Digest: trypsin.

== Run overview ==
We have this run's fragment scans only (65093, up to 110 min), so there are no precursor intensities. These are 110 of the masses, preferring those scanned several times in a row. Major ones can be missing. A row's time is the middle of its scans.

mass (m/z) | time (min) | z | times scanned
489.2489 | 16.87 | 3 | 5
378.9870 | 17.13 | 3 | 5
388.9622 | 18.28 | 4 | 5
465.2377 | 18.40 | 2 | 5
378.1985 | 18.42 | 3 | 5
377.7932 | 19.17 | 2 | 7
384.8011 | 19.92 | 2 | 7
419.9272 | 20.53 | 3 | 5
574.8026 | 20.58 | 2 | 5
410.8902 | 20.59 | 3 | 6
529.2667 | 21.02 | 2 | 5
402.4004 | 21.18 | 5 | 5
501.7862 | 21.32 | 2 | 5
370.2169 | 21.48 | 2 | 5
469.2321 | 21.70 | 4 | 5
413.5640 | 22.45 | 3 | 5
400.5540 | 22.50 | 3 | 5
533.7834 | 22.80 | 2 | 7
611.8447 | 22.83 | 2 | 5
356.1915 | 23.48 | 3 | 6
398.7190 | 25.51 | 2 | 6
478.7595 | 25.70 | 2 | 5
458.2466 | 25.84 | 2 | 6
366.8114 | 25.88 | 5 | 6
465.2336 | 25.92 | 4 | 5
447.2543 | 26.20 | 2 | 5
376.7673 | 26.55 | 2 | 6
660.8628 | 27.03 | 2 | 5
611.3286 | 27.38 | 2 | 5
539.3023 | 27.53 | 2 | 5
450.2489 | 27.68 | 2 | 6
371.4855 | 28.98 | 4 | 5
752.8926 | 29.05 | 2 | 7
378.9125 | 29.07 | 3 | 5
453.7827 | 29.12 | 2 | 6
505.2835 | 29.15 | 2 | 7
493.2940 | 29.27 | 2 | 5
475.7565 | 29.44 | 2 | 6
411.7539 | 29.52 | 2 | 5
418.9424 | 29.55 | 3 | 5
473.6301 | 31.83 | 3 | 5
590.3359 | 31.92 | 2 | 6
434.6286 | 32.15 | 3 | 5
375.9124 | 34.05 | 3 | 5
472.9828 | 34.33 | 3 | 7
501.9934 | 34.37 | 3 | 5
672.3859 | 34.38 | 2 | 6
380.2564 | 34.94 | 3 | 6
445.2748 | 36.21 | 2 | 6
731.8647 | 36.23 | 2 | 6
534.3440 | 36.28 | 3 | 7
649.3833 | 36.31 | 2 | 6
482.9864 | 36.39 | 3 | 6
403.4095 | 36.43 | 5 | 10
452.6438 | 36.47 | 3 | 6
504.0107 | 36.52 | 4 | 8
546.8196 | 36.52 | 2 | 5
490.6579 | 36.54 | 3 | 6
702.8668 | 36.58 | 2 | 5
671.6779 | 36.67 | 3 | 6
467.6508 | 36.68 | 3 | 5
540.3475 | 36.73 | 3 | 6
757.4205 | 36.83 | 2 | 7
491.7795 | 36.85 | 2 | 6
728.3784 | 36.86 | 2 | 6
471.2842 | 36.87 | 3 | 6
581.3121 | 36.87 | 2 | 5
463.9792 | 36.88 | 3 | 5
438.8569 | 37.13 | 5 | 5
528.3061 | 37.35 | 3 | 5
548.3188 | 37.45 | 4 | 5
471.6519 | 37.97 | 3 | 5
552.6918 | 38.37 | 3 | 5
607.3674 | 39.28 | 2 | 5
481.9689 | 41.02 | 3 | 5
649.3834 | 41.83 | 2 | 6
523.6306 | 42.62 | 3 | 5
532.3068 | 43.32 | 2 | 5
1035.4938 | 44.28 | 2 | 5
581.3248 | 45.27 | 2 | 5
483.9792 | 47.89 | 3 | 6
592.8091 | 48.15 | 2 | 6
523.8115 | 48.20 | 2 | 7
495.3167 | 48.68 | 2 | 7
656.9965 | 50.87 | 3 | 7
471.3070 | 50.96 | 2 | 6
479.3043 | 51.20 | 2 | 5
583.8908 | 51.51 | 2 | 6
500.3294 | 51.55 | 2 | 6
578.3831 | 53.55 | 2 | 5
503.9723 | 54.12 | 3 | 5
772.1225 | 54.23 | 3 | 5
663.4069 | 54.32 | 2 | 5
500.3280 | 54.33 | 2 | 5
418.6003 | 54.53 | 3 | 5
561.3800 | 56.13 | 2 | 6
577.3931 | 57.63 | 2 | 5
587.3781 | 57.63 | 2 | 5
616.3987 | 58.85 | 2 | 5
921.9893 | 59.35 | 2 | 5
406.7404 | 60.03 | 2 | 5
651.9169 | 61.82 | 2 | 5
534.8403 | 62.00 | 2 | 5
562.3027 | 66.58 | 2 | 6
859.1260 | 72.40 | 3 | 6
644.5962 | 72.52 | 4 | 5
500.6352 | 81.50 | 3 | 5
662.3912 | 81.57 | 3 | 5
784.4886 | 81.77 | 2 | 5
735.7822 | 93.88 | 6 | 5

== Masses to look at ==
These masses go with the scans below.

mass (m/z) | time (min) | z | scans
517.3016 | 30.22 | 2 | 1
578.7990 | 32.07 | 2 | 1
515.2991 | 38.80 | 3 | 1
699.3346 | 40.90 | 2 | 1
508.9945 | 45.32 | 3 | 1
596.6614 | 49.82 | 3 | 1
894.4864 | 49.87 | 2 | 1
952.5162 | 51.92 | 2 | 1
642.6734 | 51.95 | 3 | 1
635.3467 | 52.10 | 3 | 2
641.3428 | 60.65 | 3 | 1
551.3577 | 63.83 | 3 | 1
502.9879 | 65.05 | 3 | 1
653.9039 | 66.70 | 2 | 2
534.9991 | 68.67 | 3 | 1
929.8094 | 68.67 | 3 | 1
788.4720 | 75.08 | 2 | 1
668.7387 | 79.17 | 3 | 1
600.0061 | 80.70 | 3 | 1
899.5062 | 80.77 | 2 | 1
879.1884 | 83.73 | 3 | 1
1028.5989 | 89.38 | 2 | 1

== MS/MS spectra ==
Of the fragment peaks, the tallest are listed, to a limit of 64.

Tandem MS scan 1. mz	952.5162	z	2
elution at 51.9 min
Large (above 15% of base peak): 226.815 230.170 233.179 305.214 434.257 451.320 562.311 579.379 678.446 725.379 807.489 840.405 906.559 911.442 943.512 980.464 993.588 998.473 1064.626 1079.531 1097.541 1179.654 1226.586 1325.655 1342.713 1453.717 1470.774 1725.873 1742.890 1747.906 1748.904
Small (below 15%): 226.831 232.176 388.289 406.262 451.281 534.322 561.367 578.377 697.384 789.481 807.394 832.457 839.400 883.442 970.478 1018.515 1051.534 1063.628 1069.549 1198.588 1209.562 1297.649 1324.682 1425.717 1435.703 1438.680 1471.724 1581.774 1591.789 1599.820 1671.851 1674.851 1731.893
Peptide matches:
  [+304.2071]-EQYDASVEVQK[+304.2071] 99%
Identified fragments: {"y1": 451.320, "y2": 579.379, "y3": 678.446, "y4": 807.489, "y5": 906.559, "y6": 993.588, "y7": 1064.626, "y8": 1179.654, "y9": 1342.713, "y10": 1470.774, "b1": 434.257, "b2": 562.311, "b3": 725.379, "b4": 840.405, "b5": 911.442, "b6": 998.473, "b7": 1097.541, "b8": 1226.586, "b9": 1325.655, "b10": 1453.717, "y2-18": 561.367, "y4-18": 789.481, "b6-18": 980.464, "b7-18": 1079.531, "b8-17": 1209.562, "b10-18": 1435.703, "a1": 406.262, "a2": 534.322, "a3": 697.384, "a5": 883.442, "a6": 970.478, "a7": 1069.549, "a8": 1198.588, "a10": 1425.717, "precursor-18(2+)": 943.512, "cleaved tag": 305.214}

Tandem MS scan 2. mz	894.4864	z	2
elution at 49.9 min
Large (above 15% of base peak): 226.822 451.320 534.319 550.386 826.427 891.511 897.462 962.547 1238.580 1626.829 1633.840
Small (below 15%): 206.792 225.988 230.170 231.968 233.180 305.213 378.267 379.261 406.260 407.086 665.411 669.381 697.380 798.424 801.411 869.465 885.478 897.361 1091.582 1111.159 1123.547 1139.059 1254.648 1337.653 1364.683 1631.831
Peptide matches:
  [+304.2071]-TQYEAPEDVK[+304.2071] 99%
Identified fragments: {"y1": 451.320, "y2": 550.386, "y3": 665.411, "y5": 891.511, "y6": 962.547, "y7": 1091.582, "y8": 1254.648, "b1": 406.260, "b2": 534.319, "b3": 697.380, "b4": 826.427, "b5": 897.462, "b7": 1123.547, "b8": 1238.580, "b9": 1337.653, "y9-18": 1364.683, "a1": 378.267, "a3": 669.381, "a4": 798.424, "a5": 869.465, "precursor-18(2+)": 885.478, "cleaved tag": 305.213}

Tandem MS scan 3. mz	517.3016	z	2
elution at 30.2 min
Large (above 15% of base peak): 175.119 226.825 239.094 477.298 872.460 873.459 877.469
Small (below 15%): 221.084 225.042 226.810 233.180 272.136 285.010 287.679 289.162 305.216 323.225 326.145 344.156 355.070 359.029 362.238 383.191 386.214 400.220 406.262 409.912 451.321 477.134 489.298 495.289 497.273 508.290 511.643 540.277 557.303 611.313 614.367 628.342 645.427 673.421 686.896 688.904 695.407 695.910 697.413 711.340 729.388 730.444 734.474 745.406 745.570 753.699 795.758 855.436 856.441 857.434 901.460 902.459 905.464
Peptide matches:
  [+304.2071]-TAPVGER 95%
Identified fragments: {"y1": 175.119, "y5": 557.303, "y6": 628.342, "b1": 406.262, "b2": 477.298, "b4": 673.421, "b5": 730.444, "y3-17": 344.156, "y5-17": 540.277, "y6-17": 611.313, "a4": 645.427, "cleaved tag": 305.216}

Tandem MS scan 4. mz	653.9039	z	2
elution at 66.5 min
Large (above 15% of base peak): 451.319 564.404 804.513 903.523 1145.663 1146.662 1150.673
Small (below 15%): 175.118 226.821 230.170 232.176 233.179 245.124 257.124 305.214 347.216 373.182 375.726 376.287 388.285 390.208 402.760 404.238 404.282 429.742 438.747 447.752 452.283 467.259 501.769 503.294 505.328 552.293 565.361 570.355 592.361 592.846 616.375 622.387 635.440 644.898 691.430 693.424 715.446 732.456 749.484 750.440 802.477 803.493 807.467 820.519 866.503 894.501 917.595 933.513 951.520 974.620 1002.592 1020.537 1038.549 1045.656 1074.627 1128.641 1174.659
Peptide matches:
  [+304.2071]-VTSVLIGASR 99%
Identified fragments: {"y1": 175.118, "y4": 390.208, "y5": 503.294, "y6": 616.375, "y7": 715.446, "y8": 802.477, "y9": 903.523, "b1": 404.282, "b2": 505.328, "b3": 592.361, "b4": 691.430, "b5": 804.513, "b6": 917.595, "b7": 974.620, "b8": 1045.656, "y2-17": 245.124, "y4-17": 373.182, "a1": 376.287, "precursor-18(2+)": 644.898, "cleaved tag": 305.214}
Probable second peptide in the scan: [+304.2071]-FLGAGGSGSTANAIK[+304.2071] (3+), giving y1 451.319, y2 564.404, b2 565.361, b3 622.387, y3 635.440, b4 693.424, y4 749.484, b6 807.467, y5 820.519, b7 894.501, b8 951.520, b9 1038.549

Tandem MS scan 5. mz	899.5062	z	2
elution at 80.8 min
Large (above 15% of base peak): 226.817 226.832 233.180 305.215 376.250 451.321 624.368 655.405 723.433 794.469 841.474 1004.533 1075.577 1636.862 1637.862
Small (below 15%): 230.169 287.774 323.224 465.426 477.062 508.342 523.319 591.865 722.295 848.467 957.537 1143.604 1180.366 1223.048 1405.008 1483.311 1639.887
Peptide matches:
  [+304.2071]-AFTVAYADFGK[+304.2071] 99%
Identified fragments: {"y1": 451.321, "y2": 508.342, "y3": 655.405, "y5": 841.474, "y6": 1004.533, "y7": 1075.577, "b1": 376.250, "b2": 523.319, "b3": 624.368, "b4": 723.433, "b5": 794.469, "b6": 957.537, "b8": 1143.604, "cleaved tag": 305.215}

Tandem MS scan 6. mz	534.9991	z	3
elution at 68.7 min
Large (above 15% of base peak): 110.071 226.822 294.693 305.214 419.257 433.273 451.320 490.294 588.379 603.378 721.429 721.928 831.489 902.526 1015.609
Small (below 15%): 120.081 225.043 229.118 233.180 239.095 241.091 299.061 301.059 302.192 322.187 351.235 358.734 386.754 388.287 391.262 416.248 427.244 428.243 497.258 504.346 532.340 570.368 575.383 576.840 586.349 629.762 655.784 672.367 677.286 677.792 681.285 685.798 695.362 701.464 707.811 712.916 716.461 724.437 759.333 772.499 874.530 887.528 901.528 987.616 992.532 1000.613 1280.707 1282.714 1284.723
Peptide matches:
  [+304.2071]-QGLLDALHK[+304.2071] 99%
Identified fragments: {"y1": 451.320, "y2": 588.379, "y2(2+)": 294.693, "y3": 701.464, "y3(2+)": 351.235, "y4": 772.499, "y4(2+)": 386.754, "y5": 887.528, "y6": 1000.613, "b1": 433.273, "b2": 490.294, "b3": 603.378, "b4": 716.461, "b5": 831.489, "b6": 902.526, "b7": 1015.609, "b8(2+)": 576.840, "y2-18": 570.368, "b3-17": 586.349, "a3": 575.383, "a6": 874.530, "a7": 987.616, "internal LD": 229.118, "internal ALH": 322.187, "H immonium": 110.071, "cleaved tag": 305.214}

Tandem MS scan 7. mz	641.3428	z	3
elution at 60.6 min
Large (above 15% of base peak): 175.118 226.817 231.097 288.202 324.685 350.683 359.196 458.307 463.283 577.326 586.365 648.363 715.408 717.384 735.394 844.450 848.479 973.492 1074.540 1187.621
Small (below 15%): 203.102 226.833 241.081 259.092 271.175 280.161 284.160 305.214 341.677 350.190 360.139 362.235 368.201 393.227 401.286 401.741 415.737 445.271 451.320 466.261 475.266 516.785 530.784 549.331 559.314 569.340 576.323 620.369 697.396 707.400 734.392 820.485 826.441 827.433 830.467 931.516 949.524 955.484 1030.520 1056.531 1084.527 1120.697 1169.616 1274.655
Peptide matches:
  [+304.2071]-GTNASLTEEEQGILR 99%
Identified fragments: {"y1": 175.118, "y2": 288.202, "y3": 401.286, "y4": 458.307, "y5": 586.365, "y6": 715.408, "y7": 844.450, "y8": 973.492, "y9": 1074.540, "y10": 1187.621, "y11": 1274.655, "b1": 362.235, "b2": 463.283, "b3": 577.326, "b4": 648.363, "b5": 735.394, "b6": 848.479, "b7": 949.524, "y2-17": 271.175, "y5-17": 569.340, "y6-18": 697.396, "y7-18": 826.441, "y8-18": 955.484, "y9-18": 1056.531, "y10-18": 1169.616, "b2-18": 445.271, "b3-18": 559.314, "b5-18": 717.384, "b6-18": 830.467, "b7-18": 931.516, "a3": 549.331, "a4": 620.369, "a5": 707.400, "a6": 820.485, "internal TE-28": 203.102, "internal TE": 231.097, "internal EE-18": 241.081, "internal EE": 259.092, "internal TEE": 360.139, "cleaved tag": 305.214}

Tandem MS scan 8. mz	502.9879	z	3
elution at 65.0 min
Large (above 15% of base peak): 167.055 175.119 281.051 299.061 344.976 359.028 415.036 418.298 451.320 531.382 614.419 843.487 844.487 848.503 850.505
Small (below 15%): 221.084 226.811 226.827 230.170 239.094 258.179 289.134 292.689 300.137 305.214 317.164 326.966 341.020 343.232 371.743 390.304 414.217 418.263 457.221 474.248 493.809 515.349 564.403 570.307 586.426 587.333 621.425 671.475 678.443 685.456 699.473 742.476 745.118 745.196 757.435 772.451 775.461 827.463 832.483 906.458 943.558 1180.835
Peptide matches:
  [+304.2071]-LPVAGSGGLK[+304.2071] 99%
Identified fragments: {"y1": 451.320, "y2": 564.403, "y3": 621.425, "y4": 678.443, "b1": 418.298, "b2": 515.349, "b3": 614.419, "b4": 685.456, "b5": 742.476, "b8": 943.558, "a1": 390.304, "a3": 586.426, "cleaved tag": 305.214}

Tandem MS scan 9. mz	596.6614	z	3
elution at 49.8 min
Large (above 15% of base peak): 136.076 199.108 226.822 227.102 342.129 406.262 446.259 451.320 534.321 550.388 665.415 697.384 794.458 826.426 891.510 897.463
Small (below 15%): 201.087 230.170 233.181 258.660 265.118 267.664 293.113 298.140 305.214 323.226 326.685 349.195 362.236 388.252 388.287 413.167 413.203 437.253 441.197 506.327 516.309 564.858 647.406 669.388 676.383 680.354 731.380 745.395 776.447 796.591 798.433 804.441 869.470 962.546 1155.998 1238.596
The same neutral mass as scan 2, in a different charge state and at about the same time. Shared peaks include scan 2's b4, b5, b8, y1, y2, y3, y5 and y6.
Peptide matches:
  [+304.2071]-TQYEAPEDVK[+304.2071] 99%
Identified fragments: {"y1": 451.320, "y2": 550.388, "y3": 665.415, "y4": 794.458, "y5": 891.510, "y5(2+)": 446.259, "y6": 962.546, "b1": 406.262, "b2": 534.321, "b3": 697.384, "b4": 826.426, "b5": 897.463, "b8": 1238.596, "y3-18": 647.406, "y4-18": 776.447, "y5-18(2+)": 437.253, "b2-18": 516.309, "b3-17": 680.354, "a2": 506.327, "a3": 669.388, "a4": 798.433, "a5": 869.470, "internal PE-28": 199.108, "internal EA": 201.087, "internal PE": 227.102, "internal YE-28": 265.118, "internal YE": 293.113, "internal EAP": 298.140, "internal PED": 342.129, "internal APED": 413.167, "internal PEDV": 441.197, "Y immonium": 136.076, "cleaved tag": 305.214}

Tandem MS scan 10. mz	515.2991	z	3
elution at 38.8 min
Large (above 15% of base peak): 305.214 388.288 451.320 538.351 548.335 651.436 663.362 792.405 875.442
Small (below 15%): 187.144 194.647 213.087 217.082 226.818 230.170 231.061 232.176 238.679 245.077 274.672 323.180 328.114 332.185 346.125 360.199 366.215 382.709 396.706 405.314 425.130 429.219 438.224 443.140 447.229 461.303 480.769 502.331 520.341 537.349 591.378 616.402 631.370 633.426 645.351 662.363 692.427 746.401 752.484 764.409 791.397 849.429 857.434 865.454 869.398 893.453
Peptide matches:
  K[+304.2071]DDETLSK[+304.2071] 90%
Identified fragments: {"y1": 451.320, "y2": 538.351, "y3": 651.436, "y4": 752.484, "b2": 548.335, "b2(2+)": 274.672, "b3": 663.362, "b3(2+)": 332.185, "b4": 792.405, "b4(2+)": 396.706, "b5": 893.453, "b5(2+)": 447.229, "y3-18": 633.426, "b3-18": 645.351, "b3-18(2+)": 323.180, "b5-18": 875.442, "b5-18(2+)": 438.224, "a1": 405.314, "a2": 520.341, "a4": 764.409, "a5": 865.454, "internal DE-28": 217.082, "internal DD": 231.061, "internal DE": 245.077, "internal DET-18": 328.114, "internal DET": 346.125, "cleaved tag": 305.214}

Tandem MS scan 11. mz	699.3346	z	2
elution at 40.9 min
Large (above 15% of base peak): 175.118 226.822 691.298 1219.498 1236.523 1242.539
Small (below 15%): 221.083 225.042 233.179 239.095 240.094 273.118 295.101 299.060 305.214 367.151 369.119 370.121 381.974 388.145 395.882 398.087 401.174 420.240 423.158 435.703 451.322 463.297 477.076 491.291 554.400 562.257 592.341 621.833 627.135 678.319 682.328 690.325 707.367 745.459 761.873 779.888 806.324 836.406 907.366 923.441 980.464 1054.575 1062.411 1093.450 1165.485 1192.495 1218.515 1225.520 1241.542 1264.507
Peptide matches:
  [+304.2071]-WTDQ[+0.9840]SGQDR 99%
Identified fragments: {"y1": 175.118, "y5": 562.257, "y6": 691.298, "y7": 806.324, "y8": 907.366, "b1": 491.291, "b2": 592.341, "b3": 707.367, "b4": 836.406, "b5": 923.441, "b6": 980.464, "y2-17": 273.118, "y3-17": 401.174, "a1": 463.297, "precursor-18(2+)": 690.325, "internal SGQD": 388.145, "cleaved tag": 305.214}

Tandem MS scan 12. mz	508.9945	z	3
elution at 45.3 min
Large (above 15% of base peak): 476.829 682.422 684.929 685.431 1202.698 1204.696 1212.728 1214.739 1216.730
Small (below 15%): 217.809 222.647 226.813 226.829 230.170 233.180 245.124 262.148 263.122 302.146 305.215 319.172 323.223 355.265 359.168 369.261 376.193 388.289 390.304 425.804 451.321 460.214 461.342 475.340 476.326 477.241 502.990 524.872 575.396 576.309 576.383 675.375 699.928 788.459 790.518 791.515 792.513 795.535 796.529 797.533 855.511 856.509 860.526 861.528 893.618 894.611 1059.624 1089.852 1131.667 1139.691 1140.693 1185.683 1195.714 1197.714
Peptide matches:
  [+304.2071]-K[+304.2071]IVVTGGSR 99%
Identified fragments: {"y2": 262.148, "y3": 319.172, "y4": 376.193, "y5": 477.241, "y6": 576.309, "y7": 675.375, "y8": 788.459, "b1(2+)": 369.261, "b2(2+)": 425.804, "b3(2+)": 475.340, "b4(2+)": 524.872, "b5(2+)": 575.396, "y2-17": 245.124, "y3-17": 302.146, "y4-17": 359.168, "y5-17": 460.214, "precursor-18(3+)": 502.990, "cleaved tag": 305.215}

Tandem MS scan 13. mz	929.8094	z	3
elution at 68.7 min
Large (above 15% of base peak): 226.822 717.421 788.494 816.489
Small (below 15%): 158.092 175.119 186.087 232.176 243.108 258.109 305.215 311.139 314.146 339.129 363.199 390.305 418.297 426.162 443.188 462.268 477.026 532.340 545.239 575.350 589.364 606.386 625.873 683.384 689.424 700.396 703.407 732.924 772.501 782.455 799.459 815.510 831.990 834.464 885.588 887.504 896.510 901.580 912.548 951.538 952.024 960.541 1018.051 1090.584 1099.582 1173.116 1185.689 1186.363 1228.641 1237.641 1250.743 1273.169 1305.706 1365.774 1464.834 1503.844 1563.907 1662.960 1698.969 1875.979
Peptide matches:
  NAGAEFYDQEVVVDK[+304.2071]DQLVTSR 99%
Identified fragments: {"y1": 175.119, "y3": 363.199, "y4": 462.268, "y5": 575.350, "y6": 703.407, "y8": 1250.743, "y8(2+)": 625.873, "y9": 1365.774, "y9(2+)": 683.384, "y10": 1464.834, "y10(2+)": 732.924, "y11": 1563.907, "y11(2+)": 782.455, "y12": 1662.960, "y12(2+)": 831.990, "y13(2+)": 896.510, "y14(2+)": 960.541, "y15(2+)": 1018.051, "y16(2+)": 1099.582, "y17(2+)": 1173.116, "y18(2+)": 1237.641, "y19(2+)": 1273.169, "b2": 186.087, "b3": 243.108, "b4": 314.146, "b5": 443.188, "y13-18(2+)": 887.504, "y14-18(2+)": 951.538, "y14-17(2+)": 952.024, "y16-18(2+)": 1090.584, "y18-18(2+)": 1228.641, "b5-17": 426.162, "a2": 158.092, "internal GAE": 258.109, "cleaved tag": 305.215}

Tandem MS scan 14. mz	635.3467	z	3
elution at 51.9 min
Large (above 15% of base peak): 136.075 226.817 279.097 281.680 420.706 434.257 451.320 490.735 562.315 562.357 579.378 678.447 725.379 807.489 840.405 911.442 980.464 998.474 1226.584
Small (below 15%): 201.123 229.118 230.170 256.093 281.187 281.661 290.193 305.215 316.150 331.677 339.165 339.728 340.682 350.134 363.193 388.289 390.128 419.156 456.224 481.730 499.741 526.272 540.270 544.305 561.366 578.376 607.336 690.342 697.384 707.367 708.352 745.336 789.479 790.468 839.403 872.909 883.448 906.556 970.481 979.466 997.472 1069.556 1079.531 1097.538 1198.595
Same neutral mass as scan 1, at another charge and at about the same time. Shared peaks include that scan's b6, b7, b8, y1, y2, y3, y4 and y5.
Peptide matches:
  [+304.2071]-EQYDASVEVQK[+304.2071] 99%
Identified fragments: {"y1": 451.320, "y2": 579.378, "y2(2+)": 290.193, "y3": 678.447, "y3(2+)": 339.728, "y4": 807.489, "y5": 906.556, "b1": 434.257, "b2": 562.315, "b3": 725.379, "b4": 840.405, "b5": 911.442, "b6": 998.474, "b7": 1097.538, "b8": 1226.584, "y2-18": 561.366, "y2-17": 562.357, "y2-17(2+)": 281.680, "y4-18": 789.479, "y4-17": 790.468, "b2-18": 544.305, "b3-18": 707.367, "b3-17": 708.352, "b6-18": 980.464, "b7-18": 1079.531, "a3": 697.384, "a5": 883.448, "a6": 970.481, "a8": 1198.595, "internal VE-28": 201.123, "internal VE": 229.118, "internal YD": 279.097, "internal SVE": 316.150, "internal YDA": 350.134, "Y immonium": 136.075, "cleaved tag": 305.215}

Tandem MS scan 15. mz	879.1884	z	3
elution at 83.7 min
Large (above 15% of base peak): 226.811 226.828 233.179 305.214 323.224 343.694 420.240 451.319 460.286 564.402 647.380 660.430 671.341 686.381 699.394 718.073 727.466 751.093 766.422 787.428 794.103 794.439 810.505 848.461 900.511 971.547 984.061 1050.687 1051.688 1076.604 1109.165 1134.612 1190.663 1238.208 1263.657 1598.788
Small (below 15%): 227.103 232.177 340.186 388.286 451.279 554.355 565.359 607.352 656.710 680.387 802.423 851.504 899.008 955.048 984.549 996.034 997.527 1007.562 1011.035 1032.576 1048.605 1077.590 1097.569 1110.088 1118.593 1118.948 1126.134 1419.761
Peptide matches:
  [+304.2071]-DPAVDK[+304.2071]YSTPLLYLK[+304.2071] 90%
Identified fragments: {"y1": 451.319, "y2": 564.402, "y3": 727.466, "y6": 1050.687, "b1": 420.240, "b5": 802.423, "b7(2+)": 699.394, "b12(2+)": 955.048, "cleaved tag": 305.214, "y6 13C": 1051.688}

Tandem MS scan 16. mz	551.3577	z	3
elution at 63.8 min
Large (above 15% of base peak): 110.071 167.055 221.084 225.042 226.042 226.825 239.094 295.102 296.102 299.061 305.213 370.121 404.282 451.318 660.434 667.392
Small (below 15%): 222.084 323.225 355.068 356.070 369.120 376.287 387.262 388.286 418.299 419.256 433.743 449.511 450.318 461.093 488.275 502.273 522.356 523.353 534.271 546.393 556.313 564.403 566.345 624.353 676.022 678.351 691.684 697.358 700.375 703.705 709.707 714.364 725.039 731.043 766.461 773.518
Peptide matches:
  K[+304.2071]LNLLVTDK[+304.2071] 95%
Identified fragments: {"y1": 451.318, "y2": 566.345, "y3": 667.392, "y4": 766.461, "b2": 546.393, "b3": 660.434, "b4": 773.518, "b4(2+)": 387.262, "cleaved tag": 305.213}

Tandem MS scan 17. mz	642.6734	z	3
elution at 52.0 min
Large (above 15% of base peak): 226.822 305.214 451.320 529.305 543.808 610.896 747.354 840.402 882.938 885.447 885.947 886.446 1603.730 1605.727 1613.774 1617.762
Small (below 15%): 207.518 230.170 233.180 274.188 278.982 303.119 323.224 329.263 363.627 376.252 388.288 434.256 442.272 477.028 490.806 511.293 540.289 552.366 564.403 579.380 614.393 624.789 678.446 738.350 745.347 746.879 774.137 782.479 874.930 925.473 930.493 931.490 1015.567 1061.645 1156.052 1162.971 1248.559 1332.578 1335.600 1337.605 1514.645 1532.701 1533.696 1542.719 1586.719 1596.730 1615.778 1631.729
Peptide matches:
  [+304.2071]-EQYDASVEVQK[+304.2071], carrying a sodium ion in place of a proton (+21.982 Da) at an undetermined site 40%
Identified fragments: {"y1": 451.320, "y2": 579.380, "y3": 678.446, "y6": 1015.567, "y7(2+)": 543.808, "y10(2+)": 746.879, "b1": 434.256, "b4": 840.402, "b8": 1248.559, "cleaved tag": 305.214}

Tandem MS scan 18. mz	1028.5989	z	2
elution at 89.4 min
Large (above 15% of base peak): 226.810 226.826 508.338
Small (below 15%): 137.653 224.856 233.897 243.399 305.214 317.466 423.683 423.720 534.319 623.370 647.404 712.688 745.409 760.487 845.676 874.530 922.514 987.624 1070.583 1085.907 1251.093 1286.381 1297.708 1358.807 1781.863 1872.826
Peptide matches:
  [+304.2071]-TQLINLFEVADGK[+304.2071] 99%
Identified fragments: {"y2": 508.338, "y3": 623.370, "y6": 922.514, "b2": 534.319, "b3": 647.404, "b4": 760.487, "b5": 874.530, "cleaved tag": 305.214}

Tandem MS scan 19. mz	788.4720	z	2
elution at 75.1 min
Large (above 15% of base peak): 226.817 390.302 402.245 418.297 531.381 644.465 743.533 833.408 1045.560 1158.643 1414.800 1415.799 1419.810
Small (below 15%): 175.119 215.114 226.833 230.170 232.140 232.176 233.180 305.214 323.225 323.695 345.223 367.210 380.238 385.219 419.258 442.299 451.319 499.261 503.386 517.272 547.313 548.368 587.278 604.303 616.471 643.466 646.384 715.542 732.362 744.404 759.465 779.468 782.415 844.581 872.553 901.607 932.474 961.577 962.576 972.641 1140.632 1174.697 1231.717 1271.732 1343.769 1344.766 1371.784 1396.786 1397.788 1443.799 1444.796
Peptide matches:
  [+304.2071]-IILVTGASDGIGR 99%
Identified fragments: {"y1": 175.119, "y2": 232.140, "y3": 345.223, "y4": 402.245, "y5": 517.272, "y6": 604.303, "y8": 732.362, "y9": 833.408, "y10": 932.474, "y11": 1045.560, "y12": 1158.643, "b1": 418.297, "b2": 531.381, "b3": 644.465, "b4": 743.533, "b5": 844.581, "b6": 901.607, "b7": 972.641, "b9": 1174.697, "b10": 1231.717, "y2-17": 215.114, "y4-17": 385.219, "y5-18": 499.261, "y6-17": 587.278, "y12-18": 1140.632, "a1": 390.302, "a2": 503.386, "a3": 616.471, "a4": 715.542, "precursor-18(2+)": 779.468, "cleaved tag": 305.214}

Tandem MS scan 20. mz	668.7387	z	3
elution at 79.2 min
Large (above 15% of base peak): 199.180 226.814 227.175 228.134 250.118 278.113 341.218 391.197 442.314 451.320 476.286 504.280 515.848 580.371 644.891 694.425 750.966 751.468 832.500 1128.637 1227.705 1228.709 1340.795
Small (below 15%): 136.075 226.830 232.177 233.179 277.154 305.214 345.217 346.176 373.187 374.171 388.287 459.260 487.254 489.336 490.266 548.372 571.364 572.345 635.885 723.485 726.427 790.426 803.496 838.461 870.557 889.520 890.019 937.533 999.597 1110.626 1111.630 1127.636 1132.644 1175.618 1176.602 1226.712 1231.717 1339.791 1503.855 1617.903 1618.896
Peptide matches:
  LINYLVEEFK[+304.2071]K[+304.2071] 99%
Identified fragments: {"y1": 451.320, "y2(2+)": 442.314, "y3(2+)": 515.848, "y4(2+)": 580.371, "y5(2+)": 644.891, "y6(2+)": 694.425, "y7(2+)": 750.966, "y8(2+)": 832.500, "y9(2+)": 889.520, "b2": 227.175, "b3": 341.218, "b4": 504.280, "y4-18(2+)": 571.364, "y5-18(2+)": 635.885, "b4-17": 487.254, "a2": 199.180, "a4": 476.286, "internal IN": 228.134, "internal NY-28": 250.118, "internal YL": 277.154, "internal NY": 278.113, "internal INY": 391.197, "internal NYLV": 490.266, "internal EEFK[+304.2071]": 838.461, "Y immonium": 136.075, "cleaved tag": 305.214, "y7(2+) 13C": 751.468, "y9(2+) 13C": 890.019}

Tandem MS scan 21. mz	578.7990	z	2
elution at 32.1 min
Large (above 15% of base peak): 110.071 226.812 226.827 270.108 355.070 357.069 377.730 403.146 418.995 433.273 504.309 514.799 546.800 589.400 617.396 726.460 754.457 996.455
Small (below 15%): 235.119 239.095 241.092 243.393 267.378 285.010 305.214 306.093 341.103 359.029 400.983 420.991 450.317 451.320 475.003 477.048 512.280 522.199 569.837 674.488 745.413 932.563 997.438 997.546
Peptide matches:
  [+304.2071]-QAIHPGDD 99%
Identified fragments: {"y3": 306.093, "y4": 403.146, "b1": 433.273, "b2": 504.309, "b3": 617.396, "b4": 754.457, "b4(2+)": 377.730, "b7(2+)": 512.280, "y5-18": 522.199, "a3": 589.400, "a4": 726.460, "internal HP": 235.119, "internal PGD": 270.108, "H immonium": 110.071, "cleaved tag": 305.214}

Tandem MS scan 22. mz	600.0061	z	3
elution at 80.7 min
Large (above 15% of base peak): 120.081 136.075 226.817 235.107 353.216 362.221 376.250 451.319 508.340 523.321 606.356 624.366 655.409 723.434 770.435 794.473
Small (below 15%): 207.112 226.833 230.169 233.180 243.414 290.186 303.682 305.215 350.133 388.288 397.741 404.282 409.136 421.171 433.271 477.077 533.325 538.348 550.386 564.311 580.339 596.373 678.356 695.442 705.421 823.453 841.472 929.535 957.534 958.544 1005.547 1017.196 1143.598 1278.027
The same neutral mass as scan 5, in a different charge state and at about the same time. The peaks in common include scan 5's b4, b5, b6, b8, y1, y2, y3 and y5.
Peptide matches:
  [+304.2071]-AFTVAYADFGK[+304.2071] 99%
Identified fragments: {"y1": 451.319, "y2": 508.340, "y3": 655.409, "y4": 770.435, "y5": 841.472, "b1": 376.250, "b2": 523.321, "b3": 624.366, "b4": 723.434, "b5": 794.473, "b6": 957.534, "b8": 1143.598, "b3-18": 606.356, "b4-18": 705.421, "a3": 596.373, "a4": 695.442, "a6": 929.535, "internal AY-28": 207.112, "internal AY": 235.107, "internal YAD": 350.133, "internal AYAD": 421.171, "F immonium": 120.081, "Y immonium": 136.075, "cleaved tag": 305.215}

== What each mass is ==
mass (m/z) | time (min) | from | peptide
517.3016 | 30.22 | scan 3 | [+304.2071]-TAPVGER
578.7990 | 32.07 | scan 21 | [+304.2071]-QAIHPGDD
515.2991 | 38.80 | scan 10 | K[+304.2071]DDETLSK[+304.2071]
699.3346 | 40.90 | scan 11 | [+304.2071]-WTDQ[+0.9840]SGQDR
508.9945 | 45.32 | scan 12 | [+304.2071]-K[+304.2071]IVVTGGSR
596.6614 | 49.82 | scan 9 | [+304.2071]-TQYEAPEDVK[+304.2071]
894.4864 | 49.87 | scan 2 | [+304.2071]-TQYEAPEDVK[+304.2071]
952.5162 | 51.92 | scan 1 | [+304.2071]-EQYDASVEVQK[+304.2071]
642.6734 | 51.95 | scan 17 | [+304.2071]-EQYDASVEVQK[+304.2071] with a sodium ion in place of a proton (+21.982 Da); the site is not settled (only a guess)
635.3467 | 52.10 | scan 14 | [+304.2071]-EQYDASVEVQK[+304.2071]
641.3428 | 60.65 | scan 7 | [+304.2071]-GTNASLTEEEQGILR
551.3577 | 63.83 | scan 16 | K[+304.2071]LNLLVTDK[+304.2071]
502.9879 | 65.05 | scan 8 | [+304.2071]-LPVAGSGGLK[+304.2071]
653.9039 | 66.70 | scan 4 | [+304.2071]-VTSVLIGASR
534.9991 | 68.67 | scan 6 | [+304.2071]-QGLLDALHK[+304.2071]
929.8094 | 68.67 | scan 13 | NAGAEFYDQEVVVDK[+304.2071]DQLVTSR
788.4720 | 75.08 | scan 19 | [+304.2071]-IILVTGASDGIGR
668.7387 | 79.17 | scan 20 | LINYLVEEFK[+304.2071]K[+304.2071]
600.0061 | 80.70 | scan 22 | [+304.2071]-AFTVAYADFGK[+304.2071]
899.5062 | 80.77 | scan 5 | [+304.2071]-AFTVAYADFGK[+304.2071]
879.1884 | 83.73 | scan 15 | [+304.2071]-DPAVDK[+304.2071]YSTPLLYLK[+304.2071]
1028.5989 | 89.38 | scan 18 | [+304.2071]-TQLINLFEVADGK[+304.2071]